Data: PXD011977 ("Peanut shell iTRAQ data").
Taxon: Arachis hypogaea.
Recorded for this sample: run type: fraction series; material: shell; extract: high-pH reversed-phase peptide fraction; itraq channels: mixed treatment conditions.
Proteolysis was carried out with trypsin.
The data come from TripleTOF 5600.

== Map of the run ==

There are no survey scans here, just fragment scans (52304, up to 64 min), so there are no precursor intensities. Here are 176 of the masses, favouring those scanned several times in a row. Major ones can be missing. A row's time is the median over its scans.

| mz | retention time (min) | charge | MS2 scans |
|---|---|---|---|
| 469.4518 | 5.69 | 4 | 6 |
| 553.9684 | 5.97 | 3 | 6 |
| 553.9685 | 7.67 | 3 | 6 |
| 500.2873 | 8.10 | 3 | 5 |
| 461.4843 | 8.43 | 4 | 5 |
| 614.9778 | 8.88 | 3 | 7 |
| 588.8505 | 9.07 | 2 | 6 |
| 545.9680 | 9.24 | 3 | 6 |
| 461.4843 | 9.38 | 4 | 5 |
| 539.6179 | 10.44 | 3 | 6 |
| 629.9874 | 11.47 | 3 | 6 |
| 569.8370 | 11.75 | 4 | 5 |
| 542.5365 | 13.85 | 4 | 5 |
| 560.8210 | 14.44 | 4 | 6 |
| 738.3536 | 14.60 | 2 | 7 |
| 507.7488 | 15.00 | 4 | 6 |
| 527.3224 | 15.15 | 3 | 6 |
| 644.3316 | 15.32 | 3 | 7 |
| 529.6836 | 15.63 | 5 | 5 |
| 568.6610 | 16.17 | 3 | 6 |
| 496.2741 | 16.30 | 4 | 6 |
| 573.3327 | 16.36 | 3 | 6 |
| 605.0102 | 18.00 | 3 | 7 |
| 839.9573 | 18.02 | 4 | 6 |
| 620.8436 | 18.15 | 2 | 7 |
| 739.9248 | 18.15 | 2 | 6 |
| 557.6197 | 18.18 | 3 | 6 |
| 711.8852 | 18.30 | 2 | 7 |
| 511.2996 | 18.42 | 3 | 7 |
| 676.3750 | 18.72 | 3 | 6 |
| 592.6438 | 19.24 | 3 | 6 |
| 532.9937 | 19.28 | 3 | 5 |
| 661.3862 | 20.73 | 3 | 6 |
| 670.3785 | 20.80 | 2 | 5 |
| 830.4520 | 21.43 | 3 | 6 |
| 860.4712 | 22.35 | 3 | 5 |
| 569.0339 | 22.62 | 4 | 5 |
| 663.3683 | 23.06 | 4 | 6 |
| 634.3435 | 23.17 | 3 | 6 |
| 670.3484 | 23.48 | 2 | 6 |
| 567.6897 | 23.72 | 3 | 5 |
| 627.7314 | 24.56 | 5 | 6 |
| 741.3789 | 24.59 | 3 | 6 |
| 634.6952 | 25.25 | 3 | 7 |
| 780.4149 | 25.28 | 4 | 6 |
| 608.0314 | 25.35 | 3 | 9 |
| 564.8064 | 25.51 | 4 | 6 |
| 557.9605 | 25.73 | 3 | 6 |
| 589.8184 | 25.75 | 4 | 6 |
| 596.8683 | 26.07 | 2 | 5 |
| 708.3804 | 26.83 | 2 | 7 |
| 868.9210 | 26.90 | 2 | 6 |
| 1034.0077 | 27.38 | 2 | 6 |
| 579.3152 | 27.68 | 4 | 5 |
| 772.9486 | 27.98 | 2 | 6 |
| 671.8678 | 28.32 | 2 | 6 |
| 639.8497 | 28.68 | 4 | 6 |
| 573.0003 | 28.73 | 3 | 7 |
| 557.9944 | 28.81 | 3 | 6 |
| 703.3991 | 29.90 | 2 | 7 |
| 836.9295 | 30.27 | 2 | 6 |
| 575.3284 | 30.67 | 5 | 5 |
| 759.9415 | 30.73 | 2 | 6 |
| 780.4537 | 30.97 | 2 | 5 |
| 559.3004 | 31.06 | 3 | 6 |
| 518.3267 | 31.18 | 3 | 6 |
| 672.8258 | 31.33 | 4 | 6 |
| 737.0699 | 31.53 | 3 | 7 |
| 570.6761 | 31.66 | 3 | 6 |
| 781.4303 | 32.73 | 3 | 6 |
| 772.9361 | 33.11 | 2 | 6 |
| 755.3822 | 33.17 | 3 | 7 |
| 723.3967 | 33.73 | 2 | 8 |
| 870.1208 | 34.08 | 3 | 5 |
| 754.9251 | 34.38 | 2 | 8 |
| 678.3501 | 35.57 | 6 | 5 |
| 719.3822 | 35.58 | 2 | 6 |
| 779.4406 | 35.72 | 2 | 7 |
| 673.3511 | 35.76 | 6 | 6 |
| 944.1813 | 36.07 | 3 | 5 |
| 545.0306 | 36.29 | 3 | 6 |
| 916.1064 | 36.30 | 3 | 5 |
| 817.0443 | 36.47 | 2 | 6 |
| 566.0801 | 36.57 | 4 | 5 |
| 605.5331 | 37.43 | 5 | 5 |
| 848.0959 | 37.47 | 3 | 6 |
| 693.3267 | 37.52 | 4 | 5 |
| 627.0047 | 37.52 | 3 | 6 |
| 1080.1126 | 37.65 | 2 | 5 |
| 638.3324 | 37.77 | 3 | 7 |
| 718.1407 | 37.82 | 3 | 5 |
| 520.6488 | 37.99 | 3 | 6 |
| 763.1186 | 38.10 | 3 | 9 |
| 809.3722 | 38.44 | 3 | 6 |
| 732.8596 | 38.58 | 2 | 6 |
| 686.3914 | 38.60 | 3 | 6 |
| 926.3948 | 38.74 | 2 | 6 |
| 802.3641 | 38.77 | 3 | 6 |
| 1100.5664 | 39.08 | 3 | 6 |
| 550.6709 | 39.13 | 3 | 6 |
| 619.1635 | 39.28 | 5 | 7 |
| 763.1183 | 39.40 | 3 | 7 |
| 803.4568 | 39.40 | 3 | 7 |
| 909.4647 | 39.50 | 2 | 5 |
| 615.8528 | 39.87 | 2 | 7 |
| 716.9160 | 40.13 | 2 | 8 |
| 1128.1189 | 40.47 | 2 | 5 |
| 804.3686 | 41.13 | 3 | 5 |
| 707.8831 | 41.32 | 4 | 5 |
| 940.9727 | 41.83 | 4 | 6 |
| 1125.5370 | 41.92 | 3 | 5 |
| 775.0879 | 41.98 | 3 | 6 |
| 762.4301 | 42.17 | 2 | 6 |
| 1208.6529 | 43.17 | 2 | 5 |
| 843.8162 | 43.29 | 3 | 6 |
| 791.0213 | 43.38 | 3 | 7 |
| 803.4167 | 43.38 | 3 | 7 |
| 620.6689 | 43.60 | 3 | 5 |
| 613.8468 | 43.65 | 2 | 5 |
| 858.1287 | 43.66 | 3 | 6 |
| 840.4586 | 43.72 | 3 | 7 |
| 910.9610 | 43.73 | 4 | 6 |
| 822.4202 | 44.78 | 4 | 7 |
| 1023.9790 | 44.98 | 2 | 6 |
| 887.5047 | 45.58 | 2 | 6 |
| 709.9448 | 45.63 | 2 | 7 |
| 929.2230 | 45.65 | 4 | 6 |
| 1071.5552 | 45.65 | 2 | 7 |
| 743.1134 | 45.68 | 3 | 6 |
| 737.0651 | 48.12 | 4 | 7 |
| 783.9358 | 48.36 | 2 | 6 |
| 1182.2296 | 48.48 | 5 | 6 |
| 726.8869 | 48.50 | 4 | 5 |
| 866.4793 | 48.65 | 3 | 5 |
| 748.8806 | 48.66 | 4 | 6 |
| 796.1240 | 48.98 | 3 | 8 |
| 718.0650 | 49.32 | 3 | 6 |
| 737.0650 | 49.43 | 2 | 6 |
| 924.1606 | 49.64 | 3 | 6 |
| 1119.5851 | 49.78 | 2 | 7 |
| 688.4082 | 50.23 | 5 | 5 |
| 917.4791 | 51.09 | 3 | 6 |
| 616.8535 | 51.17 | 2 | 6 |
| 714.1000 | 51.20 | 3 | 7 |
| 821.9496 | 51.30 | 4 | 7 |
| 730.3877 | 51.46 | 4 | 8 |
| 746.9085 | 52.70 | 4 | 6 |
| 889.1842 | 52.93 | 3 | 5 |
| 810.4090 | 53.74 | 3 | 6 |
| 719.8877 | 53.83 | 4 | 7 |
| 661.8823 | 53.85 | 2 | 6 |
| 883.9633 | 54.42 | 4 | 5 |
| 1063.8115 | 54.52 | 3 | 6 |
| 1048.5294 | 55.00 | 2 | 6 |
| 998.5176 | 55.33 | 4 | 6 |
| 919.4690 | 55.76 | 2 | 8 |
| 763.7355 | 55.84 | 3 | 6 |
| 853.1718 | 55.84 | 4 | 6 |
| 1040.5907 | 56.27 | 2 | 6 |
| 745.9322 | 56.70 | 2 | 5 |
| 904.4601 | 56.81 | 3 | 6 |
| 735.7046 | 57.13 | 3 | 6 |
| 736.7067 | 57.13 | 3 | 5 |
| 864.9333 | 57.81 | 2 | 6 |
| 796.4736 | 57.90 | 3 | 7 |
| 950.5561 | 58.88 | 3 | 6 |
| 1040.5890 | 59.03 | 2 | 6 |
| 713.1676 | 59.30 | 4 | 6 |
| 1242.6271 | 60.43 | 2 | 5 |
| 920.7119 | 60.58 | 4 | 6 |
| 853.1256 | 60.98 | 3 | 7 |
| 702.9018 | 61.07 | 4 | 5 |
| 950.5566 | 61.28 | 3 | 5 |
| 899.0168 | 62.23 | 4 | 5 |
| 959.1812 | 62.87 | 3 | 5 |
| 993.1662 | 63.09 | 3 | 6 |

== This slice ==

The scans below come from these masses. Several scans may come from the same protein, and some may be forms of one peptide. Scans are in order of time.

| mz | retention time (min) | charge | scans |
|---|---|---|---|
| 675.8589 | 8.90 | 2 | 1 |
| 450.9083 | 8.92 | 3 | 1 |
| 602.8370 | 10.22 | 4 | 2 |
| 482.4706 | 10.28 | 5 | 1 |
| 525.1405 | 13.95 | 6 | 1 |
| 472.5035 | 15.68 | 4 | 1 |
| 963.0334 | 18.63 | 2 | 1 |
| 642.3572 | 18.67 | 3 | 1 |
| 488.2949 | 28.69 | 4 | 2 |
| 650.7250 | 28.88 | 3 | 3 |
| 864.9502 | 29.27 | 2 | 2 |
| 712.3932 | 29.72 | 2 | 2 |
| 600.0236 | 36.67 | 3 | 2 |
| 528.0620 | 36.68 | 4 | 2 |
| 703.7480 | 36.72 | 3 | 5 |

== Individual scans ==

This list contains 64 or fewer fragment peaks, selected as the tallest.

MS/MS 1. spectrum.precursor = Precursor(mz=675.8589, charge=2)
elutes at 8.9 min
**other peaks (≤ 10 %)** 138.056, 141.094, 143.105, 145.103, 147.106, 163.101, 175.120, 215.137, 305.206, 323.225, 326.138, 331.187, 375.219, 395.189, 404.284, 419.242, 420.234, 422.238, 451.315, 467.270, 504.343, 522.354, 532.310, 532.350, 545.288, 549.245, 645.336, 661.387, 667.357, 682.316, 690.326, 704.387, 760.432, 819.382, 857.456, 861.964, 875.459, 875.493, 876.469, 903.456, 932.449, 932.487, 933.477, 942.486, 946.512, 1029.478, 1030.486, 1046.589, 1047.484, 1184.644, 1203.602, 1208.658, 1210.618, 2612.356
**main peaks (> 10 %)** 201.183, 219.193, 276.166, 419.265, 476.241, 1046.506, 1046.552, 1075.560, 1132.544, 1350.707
Putative peptide: (+304.21)-NIEVDAETR (99%)
Protein: RING-type E3 ubiquitin transferase (Ahy_B03g062132, A0A444ZT47)
Peak labels:
175.12: y1+ +R
276.17: y2+ +T
476.24: y4+ +AE
819.38: y7+ +EVD
932.49: y8+ +I
532.35: b2+ +(+304.21)-NI
661.39: b3+ +E
875.49: b5+ +VD
946.51: b6+ +A
1075.56: b7+ +E
857.46: b5-H2O+
504.34: a2+
667.36: prec-NH3++

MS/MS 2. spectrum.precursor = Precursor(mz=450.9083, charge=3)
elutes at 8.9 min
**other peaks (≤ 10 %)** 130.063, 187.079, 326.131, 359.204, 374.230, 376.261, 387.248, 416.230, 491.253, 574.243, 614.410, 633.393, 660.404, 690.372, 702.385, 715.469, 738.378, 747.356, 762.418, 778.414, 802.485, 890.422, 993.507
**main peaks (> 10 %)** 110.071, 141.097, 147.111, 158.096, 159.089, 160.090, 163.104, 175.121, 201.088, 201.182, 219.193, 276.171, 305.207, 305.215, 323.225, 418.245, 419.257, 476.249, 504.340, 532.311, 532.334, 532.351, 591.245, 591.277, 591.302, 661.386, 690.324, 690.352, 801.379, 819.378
The same neutral mass as scan 1, at another charge and at about the same time. Recurring here: that scan's b3+, y1+, y2+, y4+ and y7+.
Putative peptide: (+304.21)-NIEVDAETR (99%)
Protein: RING-type E3 ubiquitin transferase (Ahy_B03g062132, A0A444ZT47)
Peak labels:
175.12: y1+ +R
276.17: y2+ +T
476.25: y4+ +AE
591.28: y5+ +D
690.35: y6+ +V
819.38: y7+ +E
419.26: b1+ +(+304.21)-N
532.33: b2+ +I
661.39: b3+ +E
158.10: y1-NH3+
574.24: y5-NH3+
801.38: y7-H2O+
504.34: a2+
633.39: a3+
305.22: whole tag

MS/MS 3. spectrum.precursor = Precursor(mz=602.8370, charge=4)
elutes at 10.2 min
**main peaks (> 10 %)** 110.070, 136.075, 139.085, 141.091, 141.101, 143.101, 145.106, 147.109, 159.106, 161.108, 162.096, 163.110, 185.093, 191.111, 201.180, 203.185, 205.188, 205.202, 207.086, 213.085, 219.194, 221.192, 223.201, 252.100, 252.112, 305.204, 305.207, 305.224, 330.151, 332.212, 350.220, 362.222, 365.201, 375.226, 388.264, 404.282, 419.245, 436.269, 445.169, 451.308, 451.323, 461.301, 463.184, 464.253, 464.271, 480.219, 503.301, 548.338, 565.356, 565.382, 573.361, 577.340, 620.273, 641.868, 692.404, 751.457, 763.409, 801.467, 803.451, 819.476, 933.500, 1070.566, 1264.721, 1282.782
Putative peptide: LVHNIDASK(+304.21)PDYSVNK(+304.21) (99%)
Protein: Cupin type-1 domain-containing protein (Ahy_A03g010686, A0A445DN63)
Peak labels:
451.32: y1+ +K(+304.21)
565.36: y2+ +N
751.46: y4+ +SV
350.22: b3+ +LVH
464.25: b4+ +N
577.34: b5+ +I
763.41: b7+ +DA
641.87: b9++ +SK(+304.21)
548.34: y2-NH3+
332.21: b3-H2O+
1264.72: b9-H2O+
803.45: prec+++
480.22: internal-HNID
110.07: immonium H
136.08: immonium Y

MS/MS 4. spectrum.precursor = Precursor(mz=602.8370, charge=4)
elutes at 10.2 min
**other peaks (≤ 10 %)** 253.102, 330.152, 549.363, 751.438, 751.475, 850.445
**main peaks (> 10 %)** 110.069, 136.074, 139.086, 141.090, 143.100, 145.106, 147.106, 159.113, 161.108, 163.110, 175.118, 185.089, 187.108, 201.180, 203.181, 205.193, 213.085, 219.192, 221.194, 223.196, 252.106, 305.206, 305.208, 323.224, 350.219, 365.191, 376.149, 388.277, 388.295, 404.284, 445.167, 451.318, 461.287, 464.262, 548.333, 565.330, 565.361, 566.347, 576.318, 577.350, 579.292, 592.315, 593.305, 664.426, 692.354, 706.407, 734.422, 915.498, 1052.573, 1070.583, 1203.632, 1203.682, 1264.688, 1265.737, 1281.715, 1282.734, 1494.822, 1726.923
Same precursor as scan 3 and at about the same time. Recurring here: scan 3's b3+, b4+, b5+, y1+ and y2+.
Putative peptide: LVHNIDASK(+304.21)PDYSVNK(+304.21) (99%)
Protein: Cupin type-1 domain-containing protein (Ahy_A03g010686, A0A445DN63)
Peak labels:
451.32: y1+ +K(+304.21)
565.36: y2+ +N
664.43: y3+ +V
350.22: b3+ +LVH
464.26: b4+ +N
577.35: b5+ +I
850.45: b8+ +DAS
1282.73: b9+ +K(+304.21)
1494.82: b11+ +PD
548.33: y2-NH3+
1726.92: b13-H2O+
365.19: internal-HNI
376.15: internal-PDY
706.41: internal-DASK(+304.21)
110.07: immonium H
136.07: immonium Y

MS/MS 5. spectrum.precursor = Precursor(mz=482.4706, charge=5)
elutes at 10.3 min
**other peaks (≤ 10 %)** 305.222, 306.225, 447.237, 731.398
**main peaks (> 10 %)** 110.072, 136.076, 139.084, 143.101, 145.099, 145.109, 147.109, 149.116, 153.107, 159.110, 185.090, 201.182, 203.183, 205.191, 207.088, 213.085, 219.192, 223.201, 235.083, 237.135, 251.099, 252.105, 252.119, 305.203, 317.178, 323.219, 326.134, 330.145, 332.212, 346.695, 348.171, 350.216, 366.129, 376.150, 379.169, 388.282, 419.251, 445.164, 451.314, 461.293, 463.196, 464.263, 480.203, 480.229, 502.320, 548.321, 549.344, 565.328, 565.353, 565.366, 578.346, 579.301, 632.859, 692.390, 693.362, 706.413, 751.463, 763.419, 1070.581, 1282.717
Same neutral mass as scan 3, at another charge and at about the same time. The peaks in common include that scan's b3+, b4+, b7+, y1+, y2+ and y4+.
Putative peptide: LVHNIDASK(+304.21)PDYSVNK(+304.21) (99%)
Protein: Cupin type-1 domain-containing protein (Ahy_A03g010686, A0A445DN63)
Peak labels:
451.31: y1+ +K(+304.21)
565.37: y2+ +N
751.46: y4+ +SV
350.22: b3+ +LVH
464.26: b4+ +N
346.70: b6++ +ID
763.42: b7+ +A
1282.72: b9+ +SK(+304.21)
332.21: b3-H2O+
447.24: b4-NH3+
632.86: b9-H2O++
366.13: internal-DYS
376.15: internal-PDY
110.07: immonium H
136.08: immonium Y

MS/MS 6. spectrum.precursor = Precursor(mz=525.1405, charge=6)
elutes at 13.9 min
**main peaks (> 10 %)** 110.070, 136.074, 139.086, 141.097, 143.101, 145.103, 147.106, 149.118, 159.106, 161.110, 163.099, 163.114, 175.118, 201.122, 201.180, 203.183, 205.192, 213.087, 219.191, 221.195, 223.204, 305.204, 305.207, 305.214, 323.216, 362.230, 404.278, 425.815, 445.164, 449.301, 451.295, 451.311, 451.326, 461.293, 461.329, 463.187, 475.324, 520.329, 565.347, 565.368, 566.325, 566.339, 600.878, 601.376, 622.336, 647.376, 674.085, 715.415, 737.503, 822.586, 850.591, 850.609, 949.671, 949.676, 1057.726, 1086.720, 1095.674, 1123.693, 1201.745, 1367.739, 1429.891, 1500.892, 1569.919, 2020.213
Relative to scan 3, this peptide measures about 737.48 Da heavier. The peaks in common include scan 3's y2+. Moved by the same mass: scan 3's b4+ to 1201.75 (b5+ here), b7+ to 1500.89 (b8+ here).
Putative peptide: (+304.21)-K(+304.21)LVHN(+0.98)IDASK(+304.21)PDYSVNK(+304.21) (95%)
Protein: Cupin type-1 domain-containing protein (Ahy_A03g010686, A0A445DN63)
Peak labels:
451.31: y1+ +K(+304.21)
565.37: y2+ +N
737.50: b1+ +(+304.21)-K(+304.21)
850.59: b2+ +L
949.67: b3+ +V
1086.72: b4+ +H
1201.75: b5+ +N(+0.98)
601.38: b5++
1500.89: b8+ +IDA
2020.21: b10+ +SK(+304.21)
674.09: b10+++
1569.92: b9-H2O+
822.59: a2+
110.07: immonium H
136.07: immonium Y
305.21: whole tag

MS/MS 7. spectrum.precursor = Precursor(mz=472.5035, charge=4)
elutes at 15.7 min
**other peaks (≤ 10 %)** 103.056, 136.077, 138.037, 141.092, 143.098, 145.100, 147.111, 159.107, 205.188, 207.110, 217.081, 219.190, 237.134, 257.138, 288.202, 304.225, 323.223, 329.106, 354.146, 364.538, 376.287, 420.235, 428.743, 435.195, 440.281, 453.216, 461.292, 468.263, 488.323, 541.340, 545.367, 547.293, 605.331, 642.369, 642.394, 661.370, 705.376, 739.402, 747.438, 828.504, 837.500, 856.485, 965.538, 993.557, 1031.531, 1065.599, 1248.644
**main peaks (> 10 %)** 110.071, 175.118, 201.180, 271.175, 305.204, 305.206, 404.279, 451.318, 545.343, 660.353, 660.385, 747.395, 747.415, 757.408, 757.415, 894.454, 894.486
Putative peptide: (+304.21)-VHTDVHFSDGSILR (99%)
Protein: glutamine--tRNA ligase (Ahy_B09g099860, A0A444XUY1)
Peak labels:
175.12: y1+ +R
288.20: y2+ +L
488.32: y4+ +SI
545.34: y5+ +G
747.40: y7+ +SD
894.45: y8+ +F
1031.53: y9+ +H
404.28: b1+ +(+304.21)-V
541.34: b2+ +H
271.18: b2++
642.39: b3+ +T
757.42: b4+ +D
856.49: b5+ +V
428.74: b5++
993.56: b6+ +H
642.37: y6-H2O+
739.40: b4-H2O+
605.33: b8-H2O++
376.29: a1+
217.08: internal-TD
237.13: internal-VH
110.07: immonium H

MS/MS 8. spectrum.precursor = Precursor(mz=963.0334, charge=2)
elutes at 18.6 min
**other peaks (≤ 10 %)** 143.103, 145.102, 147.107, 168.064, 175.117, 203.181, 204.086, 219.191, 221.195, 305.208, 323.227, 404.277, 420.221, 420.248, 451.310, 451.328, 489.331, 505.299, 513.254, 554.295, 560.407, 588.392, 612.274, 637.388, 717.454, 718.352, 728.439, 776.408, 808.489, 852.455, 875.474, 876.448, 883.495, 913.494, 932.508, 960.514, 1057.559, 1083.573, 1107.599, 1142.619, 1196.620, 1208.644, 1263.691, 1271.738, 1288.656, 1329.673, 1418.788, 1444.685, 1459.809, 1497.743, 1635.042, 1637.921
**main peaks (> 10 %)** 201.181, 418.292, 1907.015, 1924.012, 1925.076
Putative peptide: (+304.21)-LAVETNNAGNWK(+304.21) (90%)
Protein: Acid phosphatase (Ahy_A05g023306, A0A445D3J8)
Peak labels:
451.31: y1+ +K(+304.21)
637.39: y2+ +W
1107.60: y7+
554.30: y7++
1208.64: y8+ +T
418.29: b1+ +(+304.21)-L
489.33: b2+ +A
588.39: b3+ +V
717.45: b4+ +E
1288.66: b10+
560.41: a3+
305.21: whole tag

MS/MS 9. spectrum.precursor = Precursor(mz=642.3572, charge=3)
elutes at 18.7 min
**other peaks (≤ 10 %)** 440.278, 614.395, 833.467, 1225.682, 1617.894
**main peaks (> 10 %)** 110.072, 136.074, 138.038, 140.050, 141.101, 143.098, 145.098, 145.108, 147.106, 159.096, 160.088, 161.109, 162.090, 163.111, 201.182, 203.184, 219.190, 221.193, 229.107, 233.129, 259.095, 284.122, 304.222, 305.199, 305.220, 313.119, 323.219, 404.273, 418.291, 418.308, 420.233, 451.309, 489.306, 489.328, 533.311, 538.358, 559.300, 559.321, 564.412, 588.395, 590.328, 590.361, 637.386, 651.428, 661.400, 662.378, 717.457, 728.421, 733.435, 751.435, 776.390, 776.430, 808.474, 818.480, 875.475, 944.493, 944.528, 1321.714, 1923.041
The same neutral mass as scan 8, in a different charge state and at about the same time. Recurring here: scan 8's b1+, b2+, b3+, b4+, y1+ and y2+.
Putative peptide: (+304.21)-LAVETNNAGNWK(+304.21) (99%)
Protein: Acid phosphatase (Ahy_A05g023306, A0A445D3J8)
Peak labels:
451.31: y1+ +K(+304.21)
637.39: y2+ +W
751.44: y3+ +N
808.47: y4+ +G
418.29: b1+ +(+304.21)-L
489.33: b2+ +A
588.40: b3+ +V
717.46: b4+ +E
818.48: b5+ +T

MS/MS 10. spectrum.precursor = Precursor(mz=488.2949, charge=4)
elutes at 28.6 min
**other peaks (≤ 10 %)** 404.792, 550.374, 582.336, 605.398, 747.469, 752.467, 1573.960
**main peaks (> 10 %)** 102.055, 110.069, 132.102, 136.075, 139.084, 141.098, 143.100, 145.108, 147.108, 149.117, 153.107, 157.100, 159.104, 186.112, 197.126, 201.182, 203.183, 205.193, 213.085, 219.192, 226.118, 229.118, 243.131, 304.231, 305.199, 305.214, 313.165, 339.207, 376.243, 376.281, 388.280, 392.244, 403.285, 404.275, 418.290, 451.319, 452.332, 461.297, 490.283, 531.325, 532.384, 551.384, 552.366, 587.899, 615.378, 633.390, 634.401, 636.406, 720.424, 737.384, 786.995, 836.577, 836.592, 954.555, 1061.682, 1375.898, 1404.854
Putative peptide: (+304.21)-VK(+304.21)PQLTEVSVEI (99%)
Protein: HMG-Y-related protein A (Ahy_A07g032173, A0A445C661)
Peak labels:
132.10: y1+ +I
404.28: b1+ +(+304.21)-V
836.58: b2+ +K(+304.21)
1061.68: b4+ +PQ
587.90: b5++ +L
1404.85: b7+ +TE
752.47: b8++ +V
243.13: y2-H2O+
1573.96: b9-NH3+
787.00: b9-H2O++
376.28: a1+
102.06: immonium E

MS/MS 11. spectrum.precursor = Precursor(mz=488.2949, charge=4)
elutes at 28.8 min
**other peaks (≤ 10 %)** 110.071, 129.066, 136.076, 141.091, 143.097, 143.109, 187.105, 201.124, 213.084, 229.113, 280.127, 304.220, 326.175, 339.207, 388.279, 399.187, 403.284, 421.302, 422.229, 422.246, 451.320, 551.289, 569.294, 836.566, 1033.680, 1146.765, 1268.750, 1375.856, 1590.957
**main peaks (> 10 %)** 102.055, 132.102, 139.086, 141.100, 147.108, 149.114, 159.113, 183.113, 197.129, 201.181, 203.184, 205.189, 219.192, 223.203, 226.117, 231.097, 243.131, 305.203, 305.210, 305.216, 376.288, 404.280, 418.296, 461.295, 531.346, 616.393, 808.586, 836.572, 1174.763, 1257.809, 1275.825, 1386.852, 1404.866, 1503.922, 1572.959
The same precursor as scan 10 and at about the same time. Recurring here: that scan's b1+, b2+, b7+ and y1+.
Putative peptide: (+304.21)-VK(+304.21)PQLTEVSVEI (99%)
Protein: HMG-Y-related protein A (Ahy_A07g032173, A0A445C661)
Peak labels:
132.10: y1+ +I
404.28: b1+ +(+304.21)-V
836.57: b2+ +K(+304.21)
531.35: b4++ +PQ
1174.76: b5+ +L
1275.83: b6+ +T
1404.87: b7+ +E
1503.92: b8+ +V
1590.96: b9+ +S
243.13: y2-H2O+
1257.81: b6-H2O+
1386.85: b7-H2O+
1572.96: b9-H2O+
376.29: a1+
808.59: a2+
159.11: internal-VS-CO
187.11: internal-VS
213.08: internal-TE-H2O
226.12: internal-PQ
231.10: internal-TE
569.29: internal-PQLTE
102.06: immonium E
305.21: whole tag

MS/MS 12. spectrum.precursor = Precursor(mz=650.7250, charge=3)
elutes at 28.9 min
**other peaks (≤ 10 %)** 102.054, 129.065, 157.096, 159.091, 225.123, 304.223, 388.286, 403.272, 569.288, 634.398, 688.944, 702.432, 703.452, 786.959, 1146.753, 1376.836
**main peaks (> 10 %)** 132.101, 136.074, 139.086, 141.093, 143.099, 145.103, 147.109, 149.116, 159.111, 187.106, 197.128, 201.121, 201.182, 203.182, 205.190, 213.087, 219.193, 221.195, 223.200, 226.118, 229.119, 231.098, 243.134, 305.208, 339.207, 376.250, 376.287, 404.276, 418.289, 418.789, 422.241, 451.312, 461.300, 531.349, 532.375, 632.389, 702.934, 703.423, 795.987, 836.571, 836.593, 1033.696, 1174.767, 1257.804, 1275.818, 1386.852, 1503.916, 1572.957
Same neutral mass as scan 10, at another charge and at about the same time. Shared peaks include scan 10's b1+, b2+ and y1+.
Putative peptide: (+304.21)-VK(+304.21)PQLTEVSVEI (99%)
Protein: HMG-Y-related protein A (Ahy_A07g032173, A0A445C661)
Peak labels:
132.10: y1+ +I
404.28: b1+ +(+304.21)-V
836.57: b2+ +K(+304.21)
418.79: b2++
531.35: b4++ +PQ
1174.77: b5+ +L
1275.82: b6+ +T
702.93: b7++ +E
1503.92: b8+ +V
795.99: b9++ +S
243.13: y2-H2O+
1257.80: b6-H2O+
1386.85: b7-H2O+
1572.96: b9-H2O+
376.29: a1+
159.11: internal-VS-CO
187.11: internal-VS
201.12: internal-EV-CO
226.12: internal-PQ
229.12: internal-EV
569.29: internal-PQLTE
102.05: immonium E
305.21: whole tag

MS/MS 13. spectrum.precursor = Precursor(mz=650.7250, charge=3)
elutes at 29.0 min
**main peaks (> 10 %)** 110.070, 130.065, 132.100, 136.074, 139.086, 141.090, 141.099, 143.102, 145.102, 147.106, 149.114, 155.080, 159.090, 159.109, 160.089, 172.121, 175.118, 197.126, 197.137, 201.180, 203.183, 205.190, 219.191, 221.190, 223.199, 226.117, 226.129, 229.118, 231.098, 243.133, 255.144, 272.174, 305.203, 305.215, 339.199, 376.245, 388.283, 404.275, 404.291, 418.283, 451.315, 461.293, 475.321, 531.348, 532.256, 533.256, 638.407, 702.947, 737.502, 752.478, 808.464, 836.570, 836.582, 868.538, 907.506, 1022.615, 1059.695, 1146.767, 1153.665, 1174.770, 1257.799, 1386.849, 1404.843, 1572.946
Same precursor as scan 12 and at about the same time. Recurring here: scan 12's b1+, b2+, b4++, b5+, b7++ and y1+.
Putative peptide: (+304.21)-VK(+304.21)PQLTEVSVEI (99%)
Protein: HMG-Y-related protein A (Ahy_A07g032173, A0A445C661)
Peak labels:
132.10: y1+ +I
404.28: b1+ +(+304.21)-V
836.58: b2+ +K(+304.21)
531.35: b4++ +PQ
1174.77: b5+ +L
638.41: b6++ +T
1404.84: b7+ +E
702.95: b7++
752.48: b8++ +V
243.13: y2-H2O+
1257.80: b6-H2O+
1386.85: b7-H2O+
1572.95: b9-H2O+
339.20: internal-PQL

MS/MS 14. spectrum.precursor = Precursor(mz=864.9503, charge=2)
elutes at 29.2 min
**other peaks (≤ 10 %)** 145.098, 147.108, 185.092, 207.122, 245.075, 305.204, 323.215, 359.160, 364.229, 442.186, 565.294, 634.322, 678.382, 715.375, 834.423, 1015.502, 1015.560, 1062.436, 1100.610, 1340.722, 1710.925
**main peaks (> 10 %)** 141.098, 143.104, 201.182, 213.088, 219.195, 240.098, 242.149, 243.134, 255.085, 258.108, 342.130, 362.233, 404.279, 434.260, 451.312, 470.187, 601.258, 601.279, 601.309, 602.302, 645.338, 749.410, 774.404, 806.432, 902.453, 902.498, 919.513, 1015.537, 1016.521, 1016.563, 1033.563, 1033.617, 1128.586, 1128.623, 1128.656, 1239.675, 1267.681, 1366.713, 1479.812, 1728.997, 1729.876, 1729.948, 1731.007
Putative peptide: (+304.21)-GPGEEQLLPDEQI (99%)
Protein: RING-type domain-containing protein (Ahy_B09g100012, A0A444XVE4)
Peak labels:
601.28: y5+
362.23: b1+ +(+304.21)-G
774.40: b5+
902.45: b6+ +Q
1015.54: b7+ +L
1128.62: b8+ +L
1340.72: b10+ +PD
242.15: y2-H2O+
243.13: y2-NH3+
342.13: internal-PDE
470.19: internal-PDEQ

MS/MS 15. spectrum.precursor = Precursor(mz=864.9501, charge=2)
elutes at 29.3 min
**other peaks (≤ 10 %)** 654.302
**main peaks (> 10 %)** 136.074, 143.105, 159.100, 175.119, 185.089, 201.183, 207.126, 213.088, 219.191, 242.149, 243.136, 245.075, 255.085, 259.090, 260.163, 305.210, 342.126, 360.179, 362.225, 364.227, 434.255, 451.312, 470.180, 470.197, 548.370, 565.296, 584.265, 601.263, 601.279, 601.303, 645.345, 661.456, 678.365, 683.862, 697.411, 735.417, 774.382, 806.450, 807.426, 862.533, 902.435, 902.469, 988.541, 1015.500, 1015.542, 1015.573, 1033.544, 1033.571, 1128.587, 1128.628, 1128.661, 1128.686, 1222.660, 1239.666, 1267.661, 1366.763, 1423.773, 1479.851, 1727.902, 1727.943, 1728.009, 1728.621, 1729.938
Same precursor as scan 14 and at about the same time. Recurring here: that scan's b6+, b7+, b8+ and y5+.
Putative peptide: (+304.21)-GPGEEQLLPDEQI (99%)
Protein: RING-type domain-containing protein (Ahy_B09g100012, A0A444XVE4)
Peak labels:
260.16: y2+ +QI
601.28: y5+ +PDE
645.35: b4+
774.38: b5+ +E
902.47: b6+ +Q
1015.54: b7+ +L
1128.63: b8+ +L
242.15: y2-H2O+
243.14: y2-NH3+
584.27: y5-NH3+

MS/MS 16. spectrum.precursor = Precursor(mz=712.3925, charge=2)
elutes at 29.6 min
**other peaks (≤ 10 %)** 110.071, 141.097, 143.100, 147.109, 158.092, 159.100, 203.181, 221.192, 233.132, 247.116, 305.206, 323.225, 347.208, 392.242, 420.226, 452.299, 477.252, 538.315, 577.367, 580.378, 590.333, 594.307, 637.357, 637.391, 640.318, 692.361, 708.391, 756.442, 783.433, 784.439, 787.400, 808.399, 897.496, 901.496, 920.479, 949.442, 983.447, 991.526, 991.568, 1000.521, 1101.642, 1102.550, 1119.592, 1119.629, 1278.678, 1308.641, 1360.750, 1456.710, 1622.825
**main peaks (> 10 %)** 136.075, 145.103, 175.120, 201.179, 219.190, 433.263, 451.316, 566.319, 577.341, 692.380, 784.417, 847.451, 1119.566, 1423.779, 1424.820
Putative peptide: (+304.21)-QALN(+0.98)DLAAFR (65%)
Protein: Serine protease (Ahy_B09g099666, A0A444XVD8), if the peptide is right
Peak labels:
175.12: y1+ +R
577.34: y5+
692.38: y6+ +D
920.48: y8+ +LN(+0.98)
991.53: y9+ +A
433.26: b1+ +(+304.21)-Q
847.45: b5+
158.09: y1-NH3+

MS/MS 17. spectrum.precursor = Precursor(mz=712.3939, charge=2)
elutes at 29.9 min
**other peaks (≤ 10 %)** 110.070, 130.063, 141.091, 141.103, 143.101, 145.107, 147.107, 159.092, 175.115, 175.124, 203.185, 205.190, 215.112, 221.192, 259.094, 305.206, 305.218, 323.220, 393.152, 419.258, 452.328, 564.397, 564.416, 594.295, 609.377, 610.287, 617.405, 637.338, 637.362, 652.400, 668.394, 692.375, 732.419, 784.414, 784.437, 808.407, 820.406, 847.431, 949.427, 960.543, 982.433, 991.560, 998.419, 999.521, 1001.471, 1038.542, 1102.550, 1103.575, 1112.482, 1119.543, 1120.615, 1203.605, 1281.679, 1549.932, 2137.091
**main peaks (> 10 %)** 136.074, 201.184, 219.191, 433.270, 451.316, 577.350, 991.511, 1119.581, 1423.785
Putative peptide: (+304.21)-QALN(+0.98)DLAAFR (45%)
Protein: Serine protease (Ahy_B09g099666, A0A444XVD8), if the peptide is right
Peak labels:
577.35: y5+
692.38: y6+ +D
991.51: y9+ +ALN(+0.98)
433.27: b1+ +(+304.21)-Q
732.42: b4+ +ALN(+0.98)
847.43: b5+ +D
960.54: b6+ +L
1423.79: prec+

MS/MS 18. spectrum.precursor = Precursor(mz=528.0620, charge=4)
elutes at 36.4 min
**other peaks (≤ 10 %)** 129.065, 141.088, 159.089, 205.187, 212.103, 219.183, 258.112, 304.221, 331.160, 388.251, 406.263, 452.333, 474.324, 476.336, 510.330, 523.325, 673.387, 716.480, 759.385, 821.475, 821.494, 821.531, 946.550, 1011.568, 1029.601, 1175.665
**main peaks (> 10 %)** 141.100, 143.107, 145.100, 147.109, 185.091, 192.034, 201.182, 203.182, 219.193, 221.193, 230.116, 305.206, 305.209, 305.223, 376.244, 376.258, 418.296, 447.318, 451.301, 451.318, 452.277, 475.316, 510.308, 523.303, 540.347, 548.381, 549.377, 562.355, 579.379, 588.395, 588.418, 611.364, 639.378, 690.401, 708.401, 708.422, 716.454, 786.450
Putative peptide: (+304.21)-AVLQETTQLIEQK(+304.21) (99%)
Protein: Serine protease (Ahy_B09g099666, A0A444XVD8)
Peak labels:
451.32: y1+ +K(+304.21)
579.38: y2+ +Q
708.42: y3+ +E
821.49: y4+ +I
376.24: b1+ +(+304.21)-A
475.32: b2+ +V
588.40: b3+ +L
716.45: b4+ +Q
946.55: b6+ +ET
1175.67: b8+ +TQ
562.36: y2-NH3+
690.40: y3-H2O+
1029.60: b7-H2O+
447.32: a2+
331.16: internal-TTQ

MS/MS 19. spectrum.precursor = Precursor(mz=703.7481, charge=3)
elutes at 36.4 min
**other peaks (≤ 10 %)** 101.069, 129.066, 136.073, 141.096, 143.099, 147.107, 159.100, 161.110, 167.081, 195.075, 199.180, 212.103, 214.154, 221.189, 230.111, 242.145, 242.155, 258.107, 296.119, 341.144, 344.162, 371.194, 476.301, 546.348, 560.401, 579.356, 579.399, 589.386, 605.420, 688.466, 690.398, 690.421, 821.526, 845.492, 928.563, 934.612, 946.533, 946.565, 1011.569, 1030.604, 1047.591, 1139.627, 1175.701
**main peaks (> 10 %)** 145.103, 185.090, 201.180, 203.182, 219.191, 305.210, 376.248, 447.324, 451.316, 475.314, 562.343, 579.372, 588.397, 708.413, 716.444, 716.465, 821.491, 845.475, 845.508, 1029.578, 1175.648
Same neutral mass as scan 18, in a different charge state and at about the same time. Shared peaks include that scan's b3+, b4+, b6+, b8+, y1+, y2+, y3+ and y4+.
Putative peptide: (+304.21)-AVLQETTQLIEQK(+304.21) (99%)
Protein: Serine protease (Ahy_B09g099666, A0A444XVD8)
Peak labels:
451.32: y1+ +K(+304.21)
579.37: y2+ +Q
708.41: y3+ +E
821.49: y4+ +I
376.25: b1+ +(+304.21)-A
475.31: b2+ +V
588.40: b3+ +L
716.47: b4+ +Q
845.51: b5+ +E
946.53: b6+ +T
1047.59: b7+ +T
1175.65: b8+ +Q
562.34: y2-NH3+
690.40: y3-H2O+
1029.58: b7-H2O+
447.32: a2+
560.40: a3+
212.10: internal-TQ-H2O
230.11: internal-TQ
258.11: internal-QE
101.07: immonium Q
305.21: whole tag

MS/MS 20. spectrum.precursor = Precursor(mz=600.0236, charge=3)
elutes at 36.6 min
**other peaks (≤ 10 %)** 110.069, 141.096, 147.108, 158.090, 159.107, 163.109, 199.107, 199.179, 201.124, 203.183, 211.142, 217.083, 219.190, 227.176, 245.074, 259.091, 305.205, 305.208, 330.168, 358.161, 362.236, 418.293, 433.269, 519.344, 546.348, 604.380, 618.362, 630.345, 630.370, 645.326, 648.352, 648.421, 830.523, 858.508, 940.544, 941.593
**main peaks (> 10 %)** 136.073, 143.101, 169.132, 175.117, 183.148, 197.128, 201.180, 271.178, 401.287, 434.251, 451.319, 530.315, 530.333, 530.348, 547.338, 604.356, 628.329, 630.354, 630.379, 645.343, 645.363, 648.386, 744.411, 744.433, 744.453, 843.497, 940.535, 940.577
Putative peptide: (+304.21)-Q(+0.98)ITPLPVVN(+0.98)ELLR (98%)
Protein: Lipoxygenase (Ahy_A09g046046, A0A445BNQ2)
Peak labels:
175.12: y1+ +R
401.29: y3+ +LL
530.33: y4+ +E
645.36: y5+ +N(+0.98)
744.43: y6+ +V
843.50: y7+ +V
940.54: y8+ +P
434.25: b1+ +(+304.21)-Q(+0.98)
547.34: b2+ +I
648.39: b3+ +T
858.51: b5+ +PL
158.09: y1-NH3+
271.18: y2-NH3+
628.33: y5-NH3+
530.32: b2-NH3+
630.38: b3-H2O+
519.34: a2+
830.52: a5+
169.13: internal-PV-CO
183.15: internal-PL-CO
197.13: internal-PV
199.11: internal-TP
199.18: internal-LL-CO
211.14: internal-PL
217.08: internal-N(+0.98)E-CO
227.18: internal-LL
245.07: internal-N(+0.98)E
358.16: internal-N(+0.98)EL

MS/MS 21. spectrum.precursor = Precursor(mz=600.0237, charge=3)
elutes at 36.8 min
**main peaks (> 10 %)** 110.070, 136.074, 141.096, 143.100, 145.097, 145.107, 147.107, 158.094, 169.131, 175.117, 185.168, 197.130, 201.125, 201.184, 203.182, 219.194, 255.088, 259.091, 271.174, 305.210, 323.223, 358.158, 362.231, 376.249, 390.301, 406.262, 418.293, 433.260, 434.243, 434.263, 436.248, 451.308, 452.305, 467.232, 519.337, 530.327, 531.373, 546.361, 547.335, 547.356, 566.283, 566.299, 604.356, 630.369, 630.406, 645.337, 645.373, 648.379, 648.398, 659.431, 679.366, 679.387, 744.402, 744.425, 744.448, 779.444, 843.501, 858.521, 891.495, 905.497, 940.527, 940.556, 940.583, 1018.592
The same precursor as scan 20 and at about the same time. The peaks in common include that scan's b2+, b3+, b5+, y1+, y4+, y6+, y7+ and y8+.
Putative peptide: (+304.21)-Q(+0.98)ITPLPVVN(+0.98)ELLR (98%)
Protein: Lipoxygenase (Ahy_A09g046046, A0A445BNQ2)
Peak labels:
175.12: y1+ +R
530.33: y4+ +ELL
744.43: y6+ +VN(+0.98)
843.50: y7+ +V
940.56: y8+ +P
434.26: b1+ +(+304.21)-Q(+0.98)
547.34: b2+ +I
648.38: b3+ +T
858.52: b5+ +PL
158.09: y1-NH3+
271.17: y2-NH3+
630.37: b3-H2O+
406.26: a1+
519.34: a2+
358.16: internal-N(+0.98)EL
305.21: whole tag

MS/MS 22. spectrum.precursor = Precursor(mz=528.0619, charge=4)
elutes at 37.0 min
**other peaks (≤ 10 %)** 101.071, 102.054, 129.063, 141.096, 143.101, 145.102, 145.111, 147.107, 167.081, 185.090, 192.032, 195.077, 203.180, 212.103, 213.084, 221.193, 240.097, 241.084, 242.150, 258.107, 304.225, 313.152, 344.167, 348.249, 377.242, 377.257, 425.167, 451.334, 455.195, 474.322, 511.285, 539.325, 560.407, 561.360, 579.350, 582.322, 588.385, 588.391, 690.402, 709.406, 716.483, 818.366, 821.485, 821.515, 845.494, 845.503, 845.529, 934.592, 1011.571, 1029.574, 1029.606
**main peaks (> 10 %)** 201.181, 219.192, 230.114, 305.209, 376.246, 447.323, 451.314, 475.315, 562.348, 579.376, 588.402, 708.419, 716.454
Same precursor as scan 18. Shared peaks include that scan's b1+, b2+, b3+, b4+, y1+, y2+ and y3+.
Putative peptide: (+304.21)-AVLQETTQLIEQK(+304.21) (99%)
Protein: Serine protease (Ahy_B09g099666, A0A444XVD8)
Peak labels:
451.31: y1+ +K(+304.21)
579.38: y2+ +Q
708.42: y3+ +E
821.52: y4+ +I
934.59: y5+ +L
376.25: b1+ +(+304.21)-A
475.32: b2+ +V
588.40: b3+ +L
716.45: b4+ +Q
845.50: b5+ +E
562.35: y2-NH3+
690.40: y3-H2O+
1029.57: b7-H2O+
348.25: a1+
447.32: a2+
560.41: a3+
212.10: internal-TQ-H2O
230.11: internal-TQ
240.10: internal-QE-H2O
242.15: internal-LQ
258.11: internal-QE
101.07: immonium Q
102.05: immonium E

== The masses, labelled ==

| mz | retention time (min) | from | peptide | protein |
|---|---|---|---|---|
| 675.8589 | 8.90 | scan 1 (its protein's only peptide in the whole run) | (+304.21)-NIEVDAETR | RING-type E3 ubiquitin transferase (A0A444ZT47) (rests on one peptide) |
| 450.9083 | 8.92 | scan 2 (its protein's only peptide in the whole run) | (+304.21)-NIEVDAETR | RING-type E3 ubiquitin transferase (A0A444ZT47) (rests on one peptide) |
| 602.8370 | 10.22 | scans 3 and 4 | LVHNIDASK(+304.21)PDYSVNK(+304.21) | Cupin type-1 domain-containing protein (A0A445DN63) |
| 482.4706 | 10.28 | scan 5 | LVHNIDASK(+304.21)PDYSVNK(+304.21) | Cupin type-1 domain-containing protein (A0A445DN63) |
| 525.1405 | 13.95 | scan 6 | (+304.21)-K(+304.21)LVHN(+0.98)IDASK(+304.21)PDYSVNK(+304.21) | Cupin type-1 domain-containing protein (A0A445DN63) |
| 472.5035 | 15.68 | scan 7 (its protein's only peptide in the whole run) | (+304.21)-VHTDVHFSDGSILR | glutamine--tRNA ligase (A0A444XUY1) (rests on one peptide) |
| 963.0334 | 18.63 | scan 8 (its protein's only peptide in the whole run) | (+304.21)-LAVETNNAGNWK(+304.21) | Acid phosphatase (A0A445D3J8) (rests on one peptide) |
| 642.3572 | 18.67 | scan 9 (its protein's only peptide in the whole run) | (+304.21)-LAVETNNAGNWK(+304.21) | Acid phosphatase (A0A445D3J8) (rests on one peptide) |
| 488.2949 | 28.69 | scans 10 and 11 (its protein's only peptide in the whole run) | (+304.21)-VK(+304.21)PQLTEVSVEI | HMG-Y-related protein A (A0A445C661) (rests on one peptide) |
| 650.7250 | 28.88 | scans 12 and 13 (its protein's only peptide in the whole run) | (+304.21)-VK(+304.21)PQLTEVSVEI | HMG-Y-related protein A (A0A445C661) (rests on one peptide) |
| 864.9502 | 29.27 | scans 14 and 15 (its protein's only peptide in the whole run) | (+304.21)-GPGEEQLLPDEQI | RING-type domain-containing protein (A0A444XVE4) (rests on one peptide) |
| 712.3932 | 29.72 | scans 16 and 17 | (+304.21)-QALN(+0.98)DLAAFR (uncertain) | Serine protease (A0A444XVD8), if the peptide is right |
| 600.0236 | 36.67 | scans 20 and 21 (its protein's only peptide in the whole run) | (+304.21)-Q(+0.98)ITPLPVVN(+0.98)ELLR | Lipoxygenase (A0A445BNQ2) (rests on one peptide) |
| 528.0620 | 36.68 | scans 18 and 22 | (+304.21)-AVLQETTQLIEQK(+304.21) | Serine protease (A0A444XVD8) |
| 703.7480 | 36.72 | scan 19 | (+304.21)-AVLQETTQLIEQK(+304.21) | Serine protease (A0A444XVD8) |

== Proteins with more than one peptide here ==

- Scans 3, 4, 5 and 6: 2 peptides of Cupin type-1 domain-containing protein (Ahy_A03g010686, A0A445DN63). These scans cover residues 247-263 of its 416 residues.